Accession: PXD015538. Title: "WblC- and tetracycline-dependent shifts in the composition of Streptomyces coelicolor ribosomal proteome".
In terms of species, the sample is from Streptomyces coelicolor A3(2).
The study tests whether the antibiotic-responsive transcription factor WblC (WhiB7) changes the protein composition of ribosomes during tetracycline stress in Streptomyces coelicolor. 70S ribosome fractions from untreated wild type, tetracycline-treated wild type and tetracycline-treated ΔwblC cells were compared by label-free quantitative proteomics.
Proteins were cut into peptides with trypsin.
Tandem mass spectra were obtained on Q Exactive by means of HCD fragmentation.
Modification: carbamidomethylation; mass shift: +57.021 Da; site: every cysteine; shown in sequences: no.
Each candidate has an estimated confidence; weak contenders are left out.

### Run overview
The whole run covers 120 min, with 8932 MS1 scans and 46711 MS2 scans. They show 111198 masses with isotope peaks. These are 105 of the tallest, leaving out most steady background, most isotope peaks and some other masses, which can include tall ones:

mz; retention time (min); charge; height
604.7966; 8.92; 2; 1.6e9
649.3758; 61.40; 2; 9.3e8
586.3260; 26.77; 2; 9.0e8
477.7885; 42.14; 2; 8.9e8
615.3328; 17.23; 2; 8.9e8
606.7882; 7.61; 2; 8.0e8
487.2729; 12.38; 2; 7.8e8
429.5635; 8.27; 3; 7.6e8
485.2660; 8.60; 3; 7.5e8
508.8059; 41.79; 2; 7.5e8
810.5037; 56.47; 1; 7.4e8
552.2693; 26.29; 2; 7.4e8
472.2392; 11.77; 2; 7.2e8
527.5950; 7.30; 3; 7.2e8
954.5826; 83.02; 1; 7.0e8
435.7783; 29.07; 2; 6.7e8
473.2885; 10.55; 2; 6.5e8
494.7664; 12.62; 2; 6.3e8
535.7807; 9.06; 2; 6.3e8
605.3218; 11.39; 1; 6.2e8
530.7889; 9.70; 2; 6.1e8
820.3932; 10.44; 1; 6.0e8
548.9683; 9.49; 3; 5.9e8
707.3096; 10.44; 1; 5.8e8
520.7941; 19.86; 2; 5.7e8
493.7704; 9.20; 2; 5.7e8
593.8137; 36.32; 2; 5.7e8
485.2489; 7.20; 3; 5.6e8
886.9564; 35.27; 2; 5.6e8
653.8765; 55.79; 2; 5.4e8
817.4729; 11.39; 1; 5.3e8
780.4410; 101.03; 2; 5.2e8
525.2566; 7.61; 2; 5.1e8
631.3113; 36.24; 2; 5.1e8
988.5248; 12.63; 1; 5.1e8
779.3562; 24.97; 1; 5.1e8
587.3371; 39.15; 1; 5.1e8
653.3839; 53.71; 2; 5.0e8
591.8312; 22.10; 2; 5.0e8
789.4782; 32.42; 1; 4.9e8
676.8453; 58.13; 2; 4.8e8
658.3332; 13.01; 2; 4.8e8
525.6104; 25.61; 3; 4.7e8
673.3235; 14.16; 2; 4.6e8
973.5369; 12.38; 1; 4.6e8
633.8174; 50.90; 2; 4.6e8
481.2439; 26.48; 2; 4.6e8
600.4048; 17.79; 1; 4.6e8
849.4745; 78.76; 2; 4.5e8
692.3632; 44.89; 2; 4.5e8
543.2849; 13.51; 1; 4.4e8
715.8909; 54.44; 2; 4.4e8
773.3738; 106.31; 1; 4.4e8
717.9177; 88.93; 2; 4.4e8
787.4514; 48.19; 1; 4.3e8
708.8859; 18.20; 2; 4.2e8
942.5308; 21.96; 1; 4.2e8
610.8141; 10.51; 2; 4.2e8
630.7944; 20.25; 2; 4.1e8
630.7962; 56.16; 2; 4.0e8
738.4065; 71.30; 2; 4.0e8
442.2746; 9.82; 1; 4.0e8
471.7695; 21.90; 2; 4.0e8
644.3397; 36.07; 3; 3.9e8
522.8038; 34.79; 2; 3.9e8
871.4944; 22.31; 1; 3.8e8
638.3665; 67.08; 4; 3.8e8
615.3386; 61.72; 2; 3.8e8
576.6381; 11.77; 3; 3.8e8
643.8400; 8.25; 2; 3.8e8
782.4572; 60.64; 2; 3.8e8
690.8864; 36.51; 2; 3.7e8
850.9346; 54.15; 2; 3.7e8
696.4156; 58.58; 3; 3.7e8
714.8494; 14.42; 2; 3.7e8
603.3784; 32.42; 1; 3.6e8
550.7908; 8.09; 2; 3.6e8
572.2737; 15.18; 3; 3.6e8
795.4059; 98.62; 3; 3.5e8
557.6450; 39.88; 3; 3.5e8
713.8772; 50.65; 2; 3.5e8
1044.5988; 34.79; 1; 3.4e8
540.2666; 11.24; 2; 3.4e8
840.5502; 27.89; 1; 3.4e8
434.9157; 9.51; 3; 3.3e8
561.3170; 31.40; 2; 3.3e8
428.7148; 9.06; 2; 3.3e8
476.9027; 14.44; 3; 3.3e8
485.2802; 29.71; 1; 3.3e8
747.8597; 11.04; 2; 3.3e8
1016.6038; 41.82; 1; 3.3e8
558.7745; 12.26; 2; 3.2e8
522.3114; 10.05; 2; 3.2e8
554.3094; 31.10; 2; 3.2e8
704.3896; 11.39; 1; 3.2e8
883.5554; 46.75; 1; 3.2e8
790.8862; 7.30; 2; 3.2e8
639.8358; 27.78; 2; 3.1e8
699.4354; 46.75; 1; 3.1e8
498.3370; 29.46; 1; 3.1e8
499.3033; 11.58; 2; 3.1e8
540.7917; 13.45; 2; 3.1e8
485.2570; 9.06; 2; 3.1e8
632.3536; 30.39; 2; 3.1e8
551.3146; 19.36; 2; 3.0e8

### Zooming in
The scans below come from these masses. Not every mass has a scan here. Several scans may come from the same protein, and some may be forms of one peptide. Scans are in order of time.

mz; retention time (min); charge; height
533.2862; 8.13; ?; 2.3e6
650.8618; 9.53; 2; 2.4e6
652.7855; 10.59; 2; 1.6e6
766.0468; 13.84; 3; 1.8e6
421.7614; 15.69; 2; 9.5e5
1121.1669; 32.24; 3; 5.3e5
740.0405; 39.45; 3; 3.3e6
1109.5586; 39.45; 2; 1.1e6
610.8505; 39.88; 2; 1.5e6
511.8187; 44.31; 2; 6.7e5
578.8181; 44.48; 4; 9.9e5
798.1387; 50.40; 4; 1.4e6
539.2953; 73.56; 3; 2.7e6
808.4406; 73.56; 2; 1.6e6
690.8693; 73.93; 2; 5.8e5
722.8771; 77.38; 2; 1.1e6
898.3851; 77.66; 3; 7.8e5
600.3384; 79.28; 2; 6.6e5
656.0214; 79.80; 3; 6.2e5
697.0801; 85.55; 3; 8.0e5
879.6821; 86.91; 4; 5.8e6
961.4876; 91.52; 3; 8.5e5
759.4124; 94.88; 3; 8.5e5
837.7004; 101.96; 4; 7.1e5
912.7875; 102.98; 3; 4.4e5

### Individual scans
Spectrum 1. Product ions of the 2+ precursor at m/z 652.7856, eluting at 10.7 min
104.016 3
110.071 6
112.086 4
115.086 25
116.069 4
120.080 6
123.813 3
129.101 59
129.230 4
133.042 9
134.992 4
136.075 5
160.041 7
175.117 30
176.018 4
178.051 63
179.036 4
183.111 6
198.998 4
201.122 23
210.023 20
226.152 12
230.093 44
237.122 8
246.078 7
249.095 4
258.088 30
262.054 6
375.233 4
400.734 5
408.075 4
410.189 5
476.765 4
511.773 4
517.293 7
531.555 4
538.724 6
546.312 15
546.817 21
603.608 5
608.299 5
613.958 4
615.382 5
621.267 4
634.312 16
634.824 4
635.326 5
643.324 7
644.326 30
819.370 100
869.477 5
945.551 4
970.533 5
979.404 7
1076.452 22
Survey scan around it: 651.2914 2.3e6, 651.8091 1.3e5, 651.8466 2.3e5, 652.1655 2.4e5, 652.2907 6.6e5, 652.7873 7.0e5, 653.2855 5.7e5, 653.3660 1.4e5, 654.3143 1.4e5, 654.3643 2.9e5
Identified fragments: 175.117 is y1, 621.267 is y5, 819.370 is y7, 410.189 is y7++, 979.404 is y8, 1076.452 is y9, 538.724 is y9++, 201.122 is a2, 112.086 is R-NH3 immonium, 133.042 is C(cam) immonium
Putative peptide: EVPCPTCQGTR 99%
From: UvrABC system protein A (uvrA, Q9Z507)

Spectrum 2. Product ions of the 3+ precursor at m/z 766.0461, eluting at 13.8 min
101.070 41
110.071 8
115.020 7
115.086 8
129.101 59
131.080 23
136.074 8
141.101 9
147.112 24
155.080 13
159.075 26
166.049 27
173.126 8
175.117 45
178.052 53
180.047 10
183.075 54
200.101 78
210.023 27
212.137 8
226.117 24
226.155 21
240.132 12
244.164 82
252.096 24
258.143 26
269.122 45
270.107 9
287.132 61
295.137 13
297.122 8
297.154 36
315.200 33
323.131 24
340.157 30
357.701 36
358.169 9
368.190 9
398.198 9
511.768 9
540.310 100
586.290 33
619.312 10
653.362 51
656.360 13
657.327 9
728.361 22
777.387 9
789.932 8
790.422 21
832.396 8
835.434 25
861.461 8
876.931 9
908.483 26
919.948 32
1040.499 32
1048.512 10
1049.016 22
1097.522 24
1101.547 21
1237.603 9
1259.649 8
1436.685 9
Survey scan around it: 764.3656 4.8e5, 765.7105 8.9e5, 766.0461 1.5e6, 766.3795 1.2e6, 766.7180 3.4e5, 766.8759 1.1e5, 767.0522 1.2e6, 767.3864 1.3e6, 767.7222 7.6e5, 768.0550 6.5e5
Identified fragments: 147.112 is y1, 244.164 is y2, 315.200 is y3, 540.310 is y5, 908.483 is y8, 619.312 is y11++, 919.948 is y17++, 1048.512 is y20++, 200.101 is b2, 287.132 is b3, 358.169 is b4, 129.101 is y1-H2O, 226.155 is y2-H2O, 832.396 is y15-NH3++, 183.075 is b2-NH3, 269.122 is b3-H2O, 270.107 is b3-NH3, 340.157 is b4-H2O, 1040.499 is b11-H2O, 131.080 is internal SA-CO, 159.075 is internal SA, 226.117 is internal QP, 240.132 is internal SAV-H2O, 258.143 is internal SAV, 297.154 is internal PQA, 101.070 is Q immonium, 1049.016 is y20++ isotope
Putative peptide: AQSAVSAQVTDSNQPRDPQAPK as its M+1 isotope 90%
From: Integral membrane protein (SCO2169, Q9S2R7)

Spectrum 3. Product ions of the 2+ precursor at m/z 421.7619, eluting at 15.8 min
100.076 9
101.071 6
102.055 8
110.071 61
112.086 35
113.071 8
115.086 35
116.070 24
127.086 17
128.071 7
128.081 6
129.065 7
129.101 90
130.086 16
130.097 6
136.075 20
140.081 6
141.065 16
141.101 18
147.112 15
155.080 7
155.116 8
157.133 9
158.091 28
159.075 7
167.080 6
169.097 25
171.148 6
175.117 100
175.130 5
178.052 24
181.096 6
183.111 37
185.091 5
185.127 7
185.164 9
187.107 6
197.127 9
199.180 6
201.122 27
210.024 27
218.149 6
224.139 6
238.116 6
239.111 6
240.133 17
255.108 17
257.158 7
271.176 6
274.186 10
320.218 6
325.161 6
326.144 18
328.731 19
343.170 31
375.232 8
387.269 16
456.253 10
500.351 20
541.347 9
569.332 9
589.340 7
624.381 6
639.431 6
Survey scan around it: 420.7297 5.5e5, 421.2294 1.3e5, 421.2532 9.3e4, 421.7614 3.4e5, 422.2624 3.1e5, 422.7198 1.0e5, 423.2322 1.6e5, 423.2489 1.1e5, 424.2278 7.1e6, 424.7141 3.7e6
Identified fragments: 175.117 is y1, 274.186 is y2, 387.269 is y3, 500.351 is y4, 328.731 is y5++, 343.170 is b3, 456.253 is b4, 569.332 is b5, 158.091 is y1-NH3, 257.158 is y2-NH3, 639.431 is y5-NH3, 320.218 is y5-NH3++, 325.161 is b3-H2O, 326.144 is b3-NH3, 159.075 is a2, 112.086 is R-NH3 immonium
Putative peptide: ADRLIVR 80%
From: UvrABC system protein A (uvrA, Q9Z507), if the peptide is right

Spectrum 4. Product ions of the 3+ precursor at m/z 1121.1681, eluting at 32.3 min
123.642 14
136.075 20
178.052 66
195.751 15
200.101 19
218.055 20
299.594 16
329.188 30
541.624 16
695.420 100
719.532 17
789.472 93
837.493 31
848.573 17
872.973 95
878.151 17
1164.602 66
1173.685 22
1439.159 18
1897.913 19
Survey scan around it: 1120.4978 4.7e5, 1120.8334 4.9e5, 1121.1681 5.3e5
Identified fragments: 329.188 is y3, 695.420 is y7, 837.493 is y9, 1164.602 is y12, 200.101 is b2, 136.075 is Y immonium
Putative peptide: AQGAAKGESAESAADEGAYDADEPDDAAPAVVGPR as its M+3 isotope 60%
From: Protein translocase subunit SecF (secF, Q53956), if the peptide is right

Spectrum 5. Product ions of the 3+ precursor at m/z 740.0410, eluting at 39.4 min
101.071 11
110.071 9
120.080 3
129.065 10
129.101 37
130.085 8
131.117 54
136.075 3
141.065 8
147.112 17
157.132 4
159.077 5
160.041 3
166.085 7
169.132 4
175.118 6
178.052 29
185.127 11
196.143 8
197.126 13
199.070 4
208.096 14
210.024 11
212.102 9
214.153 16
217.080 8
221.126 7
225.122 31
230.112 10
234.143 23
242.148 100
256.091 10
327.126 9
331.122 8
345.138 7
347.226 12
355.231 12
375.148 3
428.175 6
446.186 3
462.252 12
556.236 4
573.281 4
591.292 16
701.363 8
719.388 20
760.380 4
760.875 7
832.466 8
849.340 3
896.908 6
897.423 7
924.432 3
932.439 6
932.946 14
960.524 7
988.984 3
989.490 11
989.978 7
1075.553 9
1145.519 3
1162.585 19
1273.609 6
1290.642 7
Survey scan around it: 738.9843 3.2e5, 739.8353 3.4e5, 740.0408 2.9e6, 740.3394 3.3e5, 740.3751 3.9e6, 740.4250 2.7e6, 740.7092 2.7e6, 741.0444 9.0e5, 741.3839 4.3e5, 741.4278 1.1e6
Identified fragments: 147.112 is y1, 234.143 is y2, 347.226 is y3, 462.252 is y4, 591.292 is y5, 719.388 is y6, 832.466 is y7, 960.524 is y8, 1075.553 is y9, 1162.585 is y10, 1290.642 is y11, 760.380 is y13++, 932.439 is y17++, 988.984 is y18++, 242.148 is b2, 355.231 is b3, 129.101 is y1-H2O, 130.085 is y1-NH3, 573.281 is y5-H2O, 1273.609 is y11-NH3, 225.122 is b2-NH3, 214.153 is a2, 129.065 is internal AG, 141.065 is internal GT-H2O, 157.132 is internal IA-CO, 159.077 is internal GT, 185.127 is internal IA, 199.070 is internal TD-H2O, 212.102 is internal TQ-H2O, 217.080 is internal TD, 230.112 is internal TQ, 327.126 is internal DTQ-H2O, 331.122 is internal QSD, 345.138 is internal DTQ, 375.148 is internal GTDT, 446.186 is internal TDTQ, 101.071 is Q immonium
Putative peptide: IQIAGTDTQQSDQIKEDLSK 99%
From: Protein translocase subunit SecF (secF, Q53956)

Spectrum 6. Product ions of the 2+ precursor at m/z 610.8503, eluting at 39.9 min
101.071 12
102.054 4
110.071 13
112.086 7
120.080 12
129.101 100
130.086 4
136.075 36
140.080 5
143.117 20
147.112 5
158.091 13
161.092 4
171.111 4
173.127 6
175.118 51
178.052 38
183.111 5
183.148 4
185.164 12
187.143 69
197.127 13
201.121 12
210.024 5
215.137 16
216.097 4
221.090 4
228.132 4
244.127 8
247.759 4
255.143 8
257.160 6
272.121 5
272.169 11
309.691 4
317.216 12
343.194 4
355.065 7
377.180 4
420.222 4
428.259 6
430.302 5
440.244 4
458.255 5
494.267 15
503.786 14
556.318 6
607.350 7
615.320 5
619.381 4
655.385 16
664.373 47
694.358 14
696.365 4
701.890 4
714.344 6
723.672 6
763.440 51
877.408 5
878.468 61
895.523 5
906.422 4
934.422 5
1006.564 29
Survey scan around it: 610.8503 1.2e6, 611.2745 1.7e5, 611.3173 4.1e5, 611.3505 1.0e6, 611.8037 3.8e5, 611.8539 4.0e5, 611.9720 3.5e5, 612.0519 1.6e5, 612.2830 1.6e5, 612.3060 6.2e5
Identified fragments: 175.118 is y1, 494.267 is y4, 607.350 is y5, 664.373 is y6, 763.440 is y7, 878.468 is y8, 1006.564 is y9, 503.786 is y9++, 215.137 is b2, 458.255 is b4, 158.091 is y1-NH3, 257.160 is y2-NH3, 420.222 is y3-NH3, 197.127 is b2-H2O, 440.244 is b4-H2O, 187.143 is a2, 143.117 is internal GL-CO, 171.111 is internal GL, 221.090 is internal GY, 228.132 is internal GLG, 244.127 is internal KD, 272.121 is internal DVG, 343.194 is internal KDV, 112.086 is R-NH3 immonium, 136.075 is Y immonium
Putative peptide: TLKDVGLGYVR 99%
From: UvrABC system protein A (uvrA, Q9Z507)
Another precursor seems to contribute: SVRDNAAYGLEVQGVPR, 3+, precursor 610.98. Ions: 272.169 is y2, 428.259 is y4, 556.318 is y5, 655.385 is y6, 714.344 is b7, 877.408 is b8

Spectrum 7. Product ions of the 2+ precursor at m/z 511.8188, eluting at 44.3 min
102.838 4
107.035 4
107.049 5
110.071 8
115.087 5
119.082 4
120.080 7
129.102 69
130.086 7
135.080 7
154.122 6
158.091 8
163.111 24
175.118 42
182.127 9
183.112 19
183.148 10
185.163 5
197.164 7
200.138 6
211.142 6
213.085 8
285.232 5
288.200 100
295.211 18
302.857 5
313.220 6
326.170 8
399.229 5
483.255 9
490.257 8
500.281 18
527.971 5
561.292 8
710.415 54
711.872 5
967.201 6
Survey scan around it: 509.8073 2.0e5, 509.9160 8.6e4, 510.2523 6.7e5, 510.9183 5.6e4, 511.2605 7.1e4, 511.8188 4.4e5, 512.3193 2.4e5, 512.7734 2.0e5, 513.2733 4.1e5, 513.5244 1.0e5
Identified fragments: 175.118 is y1, 288.200 is y2, 500.281 is y4, 710.415 is y6, 200.138 is b2, 313.220 is b3, 158.091 is y1-NH3, 483.255 is y4-NH3, 182.127 is b2-H2O, 183.112 is b2-NH3, 295.211 is b3-H2O, 183.148 is internal IP-CO, 211.142 is internal IP, 213.085 is internal PD, 326.170 is internal LPD
Putative peptide: KAIPLPDIR 99%
From: UvrABC system protein A (uvrA, Q9Z507)

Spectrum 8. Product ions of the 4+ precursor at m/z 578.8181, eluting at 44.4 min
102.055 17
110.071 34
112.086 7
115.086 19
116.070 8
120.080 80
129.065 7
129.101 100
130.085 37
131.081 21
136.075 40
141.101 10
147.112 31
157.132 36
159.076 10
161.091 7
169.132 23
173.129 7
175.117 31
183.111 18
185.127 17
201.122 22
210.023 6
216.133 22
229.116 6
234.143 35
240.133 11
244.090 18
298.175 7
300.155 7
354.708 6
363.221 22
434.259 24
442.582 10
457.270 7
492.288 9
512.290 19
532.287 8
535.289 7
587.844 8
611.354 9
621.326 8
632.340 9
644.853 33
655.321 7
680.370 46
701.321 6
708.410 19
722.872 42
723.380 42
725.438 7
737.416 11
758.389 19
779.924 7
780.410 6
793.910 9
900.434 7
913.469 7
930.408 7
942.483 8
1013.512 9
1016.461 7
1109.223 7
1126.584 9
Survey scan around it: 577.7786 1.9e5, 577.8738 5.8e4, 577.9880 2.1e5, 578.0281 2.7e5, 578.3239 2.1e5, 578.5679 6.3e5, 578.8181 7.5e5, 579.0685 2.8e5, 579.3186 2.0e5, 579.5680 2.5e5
Identified fragments: 175.117 is y1, 725.438 is y6, 363.221 is y6++, 434.259 is y8++, 535.289 is y10++, 632.340 is y18+++, 532.287 is b4, 722.872 is b13++, 758.389 is b14++, 793.910 is b15++, 942.483 is b18++, 512.290 is y4-NH3, 611.354 is y5-NH3, 708.410 is y6-NH3, 354.708 is y6-NH3++, 1126.584 is b10-NH3, 240.133 is internal AAP, 244.090 is internal GAD, 298.175 is internal PVT, 112.086 is R-NH3 immonium, 120.080 is F immonium, 723.380 is b13++ isotope
Putative peptide: FLRDVLGADRVSDAAPVTRPR as its M+1 isotope 90%
From: UvrABC system protein A (uvrA, Q9Z507)

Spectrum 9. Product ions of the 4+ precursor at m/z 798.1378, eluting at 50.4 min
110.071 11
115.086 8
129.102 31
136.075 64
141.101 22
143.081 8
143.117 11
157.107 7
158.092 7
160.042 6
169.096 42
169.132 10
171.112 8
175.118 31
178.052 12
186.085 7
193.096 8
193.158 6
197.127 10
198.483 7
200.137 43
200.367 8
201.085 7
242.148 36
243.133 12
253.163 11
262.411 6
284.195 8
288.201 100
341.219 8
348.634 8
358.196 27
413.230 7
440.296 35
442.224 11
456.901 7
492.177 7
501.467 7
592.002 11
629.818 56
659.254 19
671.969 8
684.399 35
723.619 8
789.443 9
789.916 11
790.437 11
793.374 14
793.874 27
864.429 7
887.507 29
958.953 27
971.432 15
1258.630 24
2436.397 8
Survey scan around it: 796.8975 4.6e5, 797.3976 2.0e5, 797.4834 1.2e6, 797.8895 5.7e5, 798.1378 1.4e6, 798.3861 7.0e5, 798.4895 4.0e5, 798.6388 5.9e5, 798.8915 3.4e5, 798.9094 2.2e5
Identified fragments: 175.118 is y1, 288.201 is y2, 1258.630 is y10, 629.818 is y10++, 793.374 is y13++, 958.953 is y16++, 143.081 is b2, 242.148 is b3, 442.224 is b5, 157.107 is y1-H2O, 158.092 is y1-NH3, 115.086 is a2, 136.075 is Y immonium, 793.874 is y13++ isotope
Putative peptide: AAVAELQGQGYALPAYPDDPKTDEERDIR as its M+1 isotope 85%
From: Isocitrate dehydrogenase [NADP] (idh, Q9KZF3)

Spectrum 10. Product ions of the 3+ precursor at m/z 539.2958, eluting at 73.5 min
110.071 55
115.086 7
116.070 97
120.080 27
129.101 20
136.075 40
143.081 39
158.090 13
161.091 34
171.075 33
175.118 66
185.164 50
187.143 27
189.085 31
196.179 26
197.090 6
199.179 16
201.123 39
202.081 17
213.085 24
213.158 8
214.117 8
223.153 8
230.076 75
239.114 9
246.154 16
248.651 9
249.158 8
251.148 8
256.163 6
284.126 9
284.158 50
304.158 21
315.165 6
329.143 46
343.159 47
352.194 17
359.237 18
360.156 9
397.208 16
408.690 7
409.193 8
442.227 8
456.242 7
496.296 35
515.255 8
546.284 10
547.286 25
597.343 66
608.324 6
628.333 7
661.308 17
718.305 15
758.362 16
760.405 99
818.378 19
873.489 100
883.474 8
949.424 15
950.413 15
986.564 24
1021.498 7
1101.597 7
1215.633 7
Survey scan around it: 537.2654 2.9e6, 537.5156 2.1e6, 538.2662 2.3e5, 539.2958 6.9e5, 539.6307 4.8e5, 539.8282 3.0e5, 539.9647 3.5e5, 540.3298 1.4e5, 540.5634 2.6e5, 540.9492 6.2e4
Identified fragments: 175.118 is y1, 246.154 is y2, 359.237 is y3, 496.296 is y4, 248.651 is y4++, 597.343 is y5, 760.405 is y6, 873.489 is y7, 986.564 is y8, 1101.597 is y9, 1215.633 is y10, 608.324 is y10++, 189.085 is b2, 158.090 is y1-NH3, 171.075 is b2-H2O, 284.158 is b3-H2O, 161.091 is a2, 185.164 is internal LV-CO, 202.081 is internal ND-CO, 213.158 is internal LV, 214.117 is internal VN, 223.153 is internal HL-CO, 230.076 is internal ND, 239.114 is internal TH, 251.148 is internal HL, 329.143 is internal VND, 343.159 is internal NDI, 352.194 is internal THL, 442.227 is internal LVND, 456.242 is internal NDIL, 515.255 is internal LYTH, 110.071 is H immonium, 136.075 is Y immonium
Putative peptide: STLVNDILYTHLAR 99%
From: UvrABC system protein A (uvrA, Q9Z507)

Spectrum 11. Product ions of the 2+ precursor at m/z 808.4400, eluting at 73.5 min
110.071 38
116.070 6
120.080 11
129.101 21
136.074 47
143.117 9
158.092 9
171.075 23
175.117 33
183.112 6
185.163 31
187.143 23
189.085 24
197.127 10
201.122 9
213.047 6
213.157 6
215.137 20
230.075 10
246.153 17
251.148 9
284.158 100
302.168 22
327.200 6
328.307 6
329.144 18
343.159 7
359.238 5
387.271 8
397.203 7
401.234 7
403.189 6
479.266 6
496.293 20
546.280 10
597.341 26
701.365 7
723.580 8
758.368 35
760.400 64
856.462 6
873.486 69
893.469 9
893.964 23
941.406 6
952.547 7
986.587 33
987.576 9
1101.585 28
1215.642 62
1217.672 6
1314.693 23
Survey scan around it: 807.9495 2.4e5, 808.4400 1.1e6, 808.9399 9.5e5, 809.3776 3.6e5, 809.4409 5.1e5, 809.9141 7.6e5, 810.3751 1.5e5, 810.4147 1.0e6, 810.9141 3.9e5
Same neutral mass as scan 10, in a different charge state and at about the same time. The peaks in common include that scan's y2, y3, y4, y5, y6, y7, y9 and y10.
Identified fragments: 175.117 is y1, 246.153 is y2, 359.238 is y3, 496.293 is y4, 597.341 is y5, 760.400 is y6, 873.486 is y7, 1101.585 is y9, 1215.642 is y10, 1314.693 is y11, 189.085 is b2, 302.168 is b3, 401.234 is b4, 856.462 is b8, 158.092 is y1-NH3, 479.266 is y4-NH3, 171.075 is b2-H2O, 284.158 is b3-H2O, 185.163 is internal LV-CO, 187.143 is internal TL-CO, 197.127 is internal TL-H2O, 213.157 is internal LV, 215.137 is internal TL, 230.075 is internal ND, 251.148 is internal HL, 327.200 is internal LVN, 329.144 is internal VND, 343.159 is internal NDI, 110.071 is H immonium, 136.074 is Y immonium
Putative peptide: STLVNDILYTHLAR 99%
From: UvrABC system protein A (uvrA, Q9Z507)

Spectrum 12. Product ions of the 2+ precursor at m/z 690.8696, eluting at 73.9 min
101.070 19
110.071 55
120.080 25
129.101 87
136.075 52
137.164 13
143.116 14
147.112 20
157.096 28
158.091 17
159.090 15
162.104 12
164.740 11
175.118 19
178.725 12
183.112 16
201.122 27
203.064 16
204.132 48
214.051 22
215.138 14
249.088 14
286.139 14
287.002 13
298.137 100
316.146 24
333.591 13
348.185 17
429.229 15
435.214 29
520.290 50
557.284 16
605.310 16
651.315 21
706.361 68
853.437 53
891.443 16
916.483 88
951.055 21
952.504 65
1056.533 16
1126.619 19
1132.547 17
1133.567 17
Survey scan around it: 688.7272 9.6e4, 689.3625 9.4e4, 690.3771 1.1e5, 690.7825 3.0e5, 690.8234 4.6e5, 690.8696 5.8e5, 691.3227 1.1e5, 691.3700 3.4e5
Identified fragments: 147.112 is y1, 204.132 is y2, 348.185 is y4, 435.214 is y5, 605.310 is y7, 706.361 is y8, 853.437 is y9, 952.504 is y10, 203.064 is b2, 316.146 is b3, 429.229 is b4, 129.101 is y1-H2O, 298.137 is b3-H2O, 120.080 is F immonium
Putative peptide: DSLIVFTGLSGSGK 99%
From: UvrABC system protein A (uvrA, Q9Z507)

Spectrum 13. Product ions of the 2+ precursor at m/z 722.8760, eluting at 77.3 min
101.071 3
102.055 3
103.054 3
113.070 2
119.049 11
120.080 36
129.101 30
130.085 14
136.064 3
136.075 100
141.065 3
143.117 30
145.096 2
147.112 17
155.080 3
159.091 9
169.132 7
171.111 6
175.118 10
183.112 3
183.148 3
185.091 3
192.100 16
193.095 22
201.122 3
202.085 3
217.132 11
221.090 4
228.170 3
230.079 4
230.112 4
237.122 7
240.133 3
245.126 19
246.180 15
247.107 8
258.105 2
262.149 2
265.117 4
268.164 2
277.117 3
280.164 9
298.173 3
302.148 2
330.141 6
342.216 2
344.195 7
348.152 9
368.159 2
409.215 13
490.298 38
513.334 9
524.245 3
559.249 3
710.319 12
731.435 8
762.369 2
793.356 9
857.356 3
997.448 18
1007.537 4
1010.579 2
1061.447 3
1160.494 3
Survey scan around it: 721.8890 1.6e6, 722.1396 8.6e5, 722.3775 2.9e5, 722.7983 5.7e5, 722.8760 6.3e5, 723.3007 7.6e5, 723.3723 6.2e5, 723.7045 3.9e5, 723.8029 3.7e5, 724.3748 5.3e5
Identified fragments: 147.112 is y1, 246.180 is y2, 490.298 is y4, 731.435 is y7, 1007.537 is y9, 265.117 is b2, 129.101 is y1-H2O, 130.085 is y1-NH3, 228.170 is y2-H2O, 247.107 is b2-H2O, 348.152 is b3-H2O, 237.122 is a2, 217.132 is internal PF-CO, 245.126 is internal PF, 258.105 is internal EGA, 277.117 is internal FE, 344.195 is internal PFV, 102.055 is E immonium, 120.080 is F immonium, 136.075 is Y immonium
Putative peptide: YTTAFEGAIPFVK as its M+1 isotope 99%
From: UvrABC system protein A (uvrA, Q9Z507)

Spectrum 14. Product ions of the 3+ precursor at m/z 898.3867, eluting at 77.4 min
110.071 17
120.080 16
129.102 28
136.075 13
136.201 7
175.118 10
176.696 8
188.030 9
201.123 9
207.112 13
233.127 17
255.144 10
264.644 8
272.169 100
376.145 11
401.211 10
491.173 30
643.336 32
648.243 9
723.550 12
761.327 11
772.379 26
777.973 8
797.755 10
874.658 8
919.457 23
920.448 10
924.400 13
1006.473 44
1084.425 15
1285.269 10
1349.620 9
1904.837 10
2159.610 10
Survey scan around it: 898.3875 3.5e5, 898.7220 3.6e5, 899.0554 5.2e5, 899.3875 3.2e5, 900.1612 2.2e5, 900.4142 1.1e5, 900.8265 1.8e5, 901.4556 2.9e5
Identified fragments: 175.118 is y1, 272.169 is y2, 401.211 is y3, 643.336 is y5, 772.379 is y6, 919.457 is y7, 1006.473 is y8, 1349.620 is y11, 648.243 is b5, 761.327 is b6, 924.400 is b7, 1084.425 is b8, 255.144 is y2-NH3, 201.123 is internal LS, 491.173 is internal PYDD, 110.071 is H immonium, 120.080 is F immonium, 136.075 is Y immonium
Putative peptide: MYSEHLYCPYDDLSFEELEPR 99%
From: UvrABC system protein A (uvrA, Q9Z507)

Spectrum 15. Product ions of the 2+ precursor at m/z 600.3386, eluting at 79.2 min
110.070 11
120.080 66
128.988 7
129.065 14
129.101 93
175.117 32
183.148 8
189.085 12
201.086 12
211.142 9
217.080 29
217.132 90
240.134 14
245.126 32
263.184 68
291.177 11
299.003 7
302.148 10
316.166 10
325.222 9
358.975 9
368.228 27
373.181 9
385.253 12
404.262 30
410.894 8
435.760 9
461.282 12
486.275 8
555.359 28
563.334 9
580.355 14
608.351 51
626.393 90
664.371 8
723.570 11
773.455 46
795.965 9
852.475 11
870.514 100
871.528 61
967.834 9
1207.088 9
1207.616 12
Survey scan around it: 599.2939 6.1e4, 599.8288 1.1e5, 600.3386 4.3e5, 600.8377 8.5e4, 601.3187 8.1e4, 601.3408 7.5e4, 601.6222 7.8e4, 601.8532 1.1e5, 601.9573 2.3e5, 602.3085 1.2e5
Identified fragments: 175.117 is y1, 385.253 is y3, 555.359 is y5, 626.393 is y6, 773.455 is y7, 870.514 is y8, 435.760 is y8++, 217.080 is b2, 368.228 is y3-NH3, 189.085 is a2, 316.166 is internal PFA, 373.181 is internal PFAG, 120.080 is F immonium
Putative peptide: TDIPFAGLPLR 99%
From: UvrABC system protein A (uvrA, Q9Z507)

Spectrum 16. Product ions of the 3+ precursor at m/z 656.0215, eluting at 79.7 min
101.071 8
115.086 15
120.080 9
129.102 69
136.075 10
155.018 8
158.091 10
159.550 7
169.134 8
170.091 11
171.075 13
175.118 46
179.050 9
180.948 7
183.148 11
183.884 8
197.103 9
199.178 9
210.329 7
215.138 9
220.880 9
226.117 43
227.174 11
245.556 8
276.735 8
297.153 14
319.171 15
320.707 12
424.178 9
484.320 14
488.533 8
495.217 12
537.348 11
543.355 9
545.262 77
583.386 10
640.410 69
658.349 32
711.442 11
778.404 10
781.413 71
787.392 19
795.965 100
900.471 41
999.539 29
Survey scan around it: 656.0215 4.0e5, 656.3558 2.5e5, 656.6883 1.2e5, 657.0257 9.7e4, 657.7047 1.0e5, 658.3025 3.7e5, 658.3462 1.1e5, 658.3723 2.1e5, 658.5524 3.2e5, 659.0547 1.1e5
Identified fragments: 175.118 is y1, 319.171 is y3, 545.262 is y5, 658.349 is y6, 787.392 is y7, 900.471 is y8, 999.539 is y9, 158.091 is y1-NH3, 424.178 is b4-NH3, 495.217 is b5-NH3, 101.071 is a1, 297.153 is internal PQA
Putative peptide: QSPQAIVDKVLELPEGSR 90%
From: UvrABC system protein A (uvrA, Q9Z507)

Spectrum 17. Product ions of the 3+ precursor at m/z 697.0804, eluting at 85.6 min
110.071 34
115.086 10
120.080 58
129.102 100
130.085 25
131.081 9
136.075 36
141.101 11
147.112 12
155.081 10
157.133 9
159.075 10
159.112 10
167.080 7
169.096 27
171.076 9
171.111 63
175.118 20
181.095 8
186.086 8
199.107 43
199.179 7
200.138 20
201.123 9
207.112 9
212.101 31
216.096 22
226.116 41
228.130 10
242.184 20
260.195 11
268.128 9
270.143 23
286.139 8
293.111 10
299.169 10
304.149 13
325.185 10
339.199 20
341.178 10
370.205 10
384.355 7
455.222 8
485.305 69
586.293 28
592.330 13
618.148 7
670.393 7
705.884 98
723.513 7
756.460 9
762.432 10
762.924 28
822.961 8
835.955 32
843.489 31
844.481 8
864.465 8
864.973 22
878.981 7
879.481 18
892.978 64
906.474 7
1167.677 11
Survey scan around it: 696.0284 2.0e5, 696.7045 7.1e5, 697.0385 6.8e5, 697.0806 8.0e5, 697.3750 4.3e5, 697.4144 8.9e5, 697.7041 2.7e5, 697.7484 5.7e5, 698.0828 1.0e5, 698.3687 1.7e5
Identified fragments: 147.112 is y1, 260.195 is y2, 485.305 is y4, 756.460 is y7, 843.489 is y8, 1167.677 is y11, 199.107 is b2, 270.143 is b3, 341.178 is b4, 455.222 is b5, 129.102 is y1-H2O, 130.085 is y1-NH3, 242.184 is y2-H2O, 181.095 is b2-H2O, 171.111 is a2, 299.169 is internal ANI, 325.185 is internal LPN, 339.199 is internal IPQ, 370.205 is internal AANI
Putative peptide: TPAANIIKLPNISASIPQLK 99%
From: Isocitrate dehydrogenase [NADP] (idh, Q9KZF3)

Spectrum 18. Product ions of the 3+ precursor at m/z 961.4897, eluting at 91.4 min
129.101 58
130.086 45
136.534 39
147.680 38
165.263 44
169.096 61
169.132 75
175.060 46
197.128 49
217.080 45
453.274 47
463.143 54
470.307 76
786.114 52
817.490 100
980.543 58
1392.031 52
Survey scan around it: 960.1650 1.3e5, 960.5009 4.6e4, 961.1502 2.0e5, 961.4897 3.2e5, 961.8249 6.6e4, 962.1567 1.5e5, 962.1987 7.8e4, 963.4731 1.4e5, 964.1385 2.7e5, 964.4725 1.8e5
Identified fragments: 470.307 is y4, 817.490 is y7, 980.543 is y8, 217.080 is b2, 453.274 is y4-NH3
Putative peptide: TDSTIIYTHTDEAPALATYSFLPVVR as its M+1 isotope 60%
From: Isocitrate dehydrogenase [NADP] (idh, Q9KZF3), if the peptide is right

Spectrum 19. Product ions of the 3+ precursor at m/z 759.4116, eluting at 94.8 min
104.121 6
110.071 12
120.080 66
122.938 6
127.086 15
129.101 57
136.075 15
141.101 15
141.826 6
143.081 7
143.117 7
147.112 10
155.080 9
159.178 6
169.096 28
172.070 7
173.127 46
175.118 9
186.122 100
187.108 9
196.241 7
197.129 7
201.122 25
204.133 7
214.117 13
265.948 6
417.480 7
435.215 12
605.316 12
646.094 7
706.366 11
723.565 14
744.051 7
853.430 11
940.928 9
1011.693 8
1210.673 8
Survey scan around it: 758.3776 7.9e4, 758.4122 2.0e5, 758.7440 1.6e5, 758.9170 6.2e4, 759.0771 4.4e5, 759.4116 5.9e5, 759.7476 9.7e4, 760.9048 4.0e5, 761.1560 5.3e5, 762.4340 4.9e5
Identified fragments: 147.112 is y1, 204.133 is y2, 435.215 is y5, 605.316 is y7, 706.366 is y8, 853.430 is y9, 214.117 is b2, 129.101 is y1-H2O, 187.108 is y2-NH3, 186.122 is a2, 173.127 is internal SL-CO, 201.122 is internal SL, 120.080 is F immonium
Putative peptide: NVSLDLPRDSLIVFTGLSGSGK as its M+1 isotope 90%
From: UvrABC system protein A (uvrA, Q9Z507)

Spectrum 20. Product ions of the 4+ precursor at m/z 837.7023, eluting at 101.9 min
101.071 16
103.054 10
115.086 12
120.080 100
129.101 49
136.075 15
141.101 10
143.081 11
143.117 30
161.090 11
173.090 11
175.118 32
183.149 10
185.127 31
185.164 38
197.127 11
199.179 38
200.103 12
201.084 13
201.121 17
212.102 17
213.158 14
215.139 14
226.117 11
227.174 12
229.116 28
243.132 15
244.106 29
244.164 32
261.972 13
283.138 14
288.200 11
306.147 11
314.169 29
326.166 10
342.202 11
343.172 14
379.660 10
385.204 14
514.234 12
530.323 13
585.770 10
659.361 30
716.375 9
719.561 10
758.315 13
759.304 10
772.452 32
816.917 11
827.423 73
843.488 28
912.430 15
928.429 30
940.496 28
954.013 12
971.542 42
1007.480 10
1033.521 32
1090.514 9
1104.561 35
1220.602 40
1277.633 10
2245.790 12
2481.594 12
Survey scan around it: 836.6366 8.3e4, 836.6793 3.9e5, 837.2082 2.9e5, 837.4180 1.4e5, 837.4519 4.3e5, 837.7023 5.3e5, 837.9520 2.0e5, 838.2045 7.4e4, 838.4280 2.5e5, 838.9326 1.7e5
Identified fragments: no ion series assigned
Putative peptide: unassigned

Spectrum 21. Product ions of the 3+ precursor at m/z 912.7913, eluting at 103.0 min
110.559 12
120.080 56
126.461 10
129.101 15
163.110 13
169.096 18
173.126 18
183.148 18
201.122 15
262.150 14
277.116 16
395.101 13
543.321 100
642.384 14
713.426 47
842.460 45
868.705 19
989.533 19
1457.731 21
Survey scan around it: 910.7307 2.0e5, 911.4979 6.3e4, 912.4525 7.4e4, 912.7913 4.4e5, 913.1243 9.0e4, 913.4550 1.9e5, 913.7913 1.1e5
Identified fragments: 262.150 is y2, 543.321 is y5, 642.384 is y6, 713.426 is y7, 842.460 is y8, 989.533 is y9, 201.122 is b2, 173.126 is a2, 169.096 is internal PA, 277.116 is internal FE, 120.080 is F immonium
Putative peptide: SIADVLNMPIEEATDFFEAVPAISR as its M+1 isotope 90%
From: UvrABC system protein A (uvrA, Q9Z507)

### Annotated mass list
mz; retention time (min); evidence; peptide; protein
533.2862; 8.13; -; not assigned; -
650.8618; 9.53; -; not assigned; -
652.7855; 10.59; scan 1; EVPCPTCQGTR; uvrA
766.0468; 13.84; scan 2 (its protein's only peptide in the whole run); AQSAVSAQVTDSNQPRDPQAPK as its M+1 isotope; Integral membrane protein (Q9S2R7) (rests on one peptide)
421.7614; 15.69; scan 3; ADRLIVR (uncertain); uvrA, if the peptide is right
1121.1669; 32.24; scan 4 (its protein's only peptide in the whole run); AQGAAKGESAESAADEGAYDADEPDDAAPAVVGPR as its M+3 isotope (uncertain); secF, if the peptide is right (rests on one peptide)
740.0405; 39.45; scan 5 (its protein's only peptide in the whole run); IQIAGTDTQQSDQIKEDLSK; secF (rests on one peptide)
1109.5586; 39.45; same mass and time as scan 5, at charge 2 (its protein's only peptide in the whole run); IQIAGTDTQQSDQIKEDLSK; secF (rests on one peptide)
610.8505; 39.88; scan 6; TLKDVGLGYVR; uvrA
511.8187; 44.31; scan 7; KAIPLPDIR; uvrA
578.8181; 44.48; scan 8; FLRDVLGADRVSDAAPVTRPR as its M+1 isotope; uvrA
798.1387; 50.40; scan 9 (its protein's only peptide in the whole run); AAVAELQGQGYALPAYPDDPKTDEERDIR as its M+1 isotope; idh (rests on one peptide)
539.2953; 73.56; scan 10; STLVNDILYTHLAR; uvrA
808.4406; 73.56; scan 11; STLVNDILYTHLAR; uvrA
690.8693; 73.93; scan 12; DSLIVFTGLSGSGK; uvrA
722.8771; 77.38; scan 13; YTTAFEGAIPFVK as its M+1 isotope; uvrA
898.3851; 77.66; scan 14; MYSEHLYCPYDDLSFEELEPR; uvrA
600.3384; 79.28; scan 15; TDIPFAGLPLR; uvrA
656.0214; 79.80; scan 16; QSPQAIVDKVLELPEGSR; uvrA
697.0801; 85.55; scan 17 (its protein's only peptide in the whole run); TPAANIIKLPNISASIPQLK; idh (rests on one peptide)
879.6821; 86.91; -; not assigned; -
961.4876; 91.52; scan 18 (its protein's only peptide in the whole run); TDSTIIYTHTDEAPALATYSFLPVVR as its M+1 isotope (uncertain); idh, if the peptide is right (rests on one peptide)
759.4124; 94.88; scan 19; NVSLDLPRDSLIVFTGLSGSGK as its M+1 isotope; uvrA
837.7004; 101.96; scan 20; not assigned; -
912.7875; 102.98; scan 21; SIADVLNMPIEEATDFFEAVPAISR as its M+1 isotope; uvrA

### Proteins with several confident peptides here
- Scans 1, 6, 7, 8, 10, 11, 12, 13, 14, 15, 16, 19 and 21: 12 peptides of UvrABC system protein A (uvrA, Q9Z507). These scans cover residues 17-38, 131-148, 250-270, 338-348, 375-387, 408-418, 601-609, 652-665, 788-812, 816-826 and 939-959 of its 1014 residues. Scan 3 may belong here too.
- Scans 9 and 17: 2 peptides of Isocitrate dehydrogenase [NADP] (idh, Q9KZF3). These scans cover residues 75-123 of its 739 residues. Scan 18 may belong here too.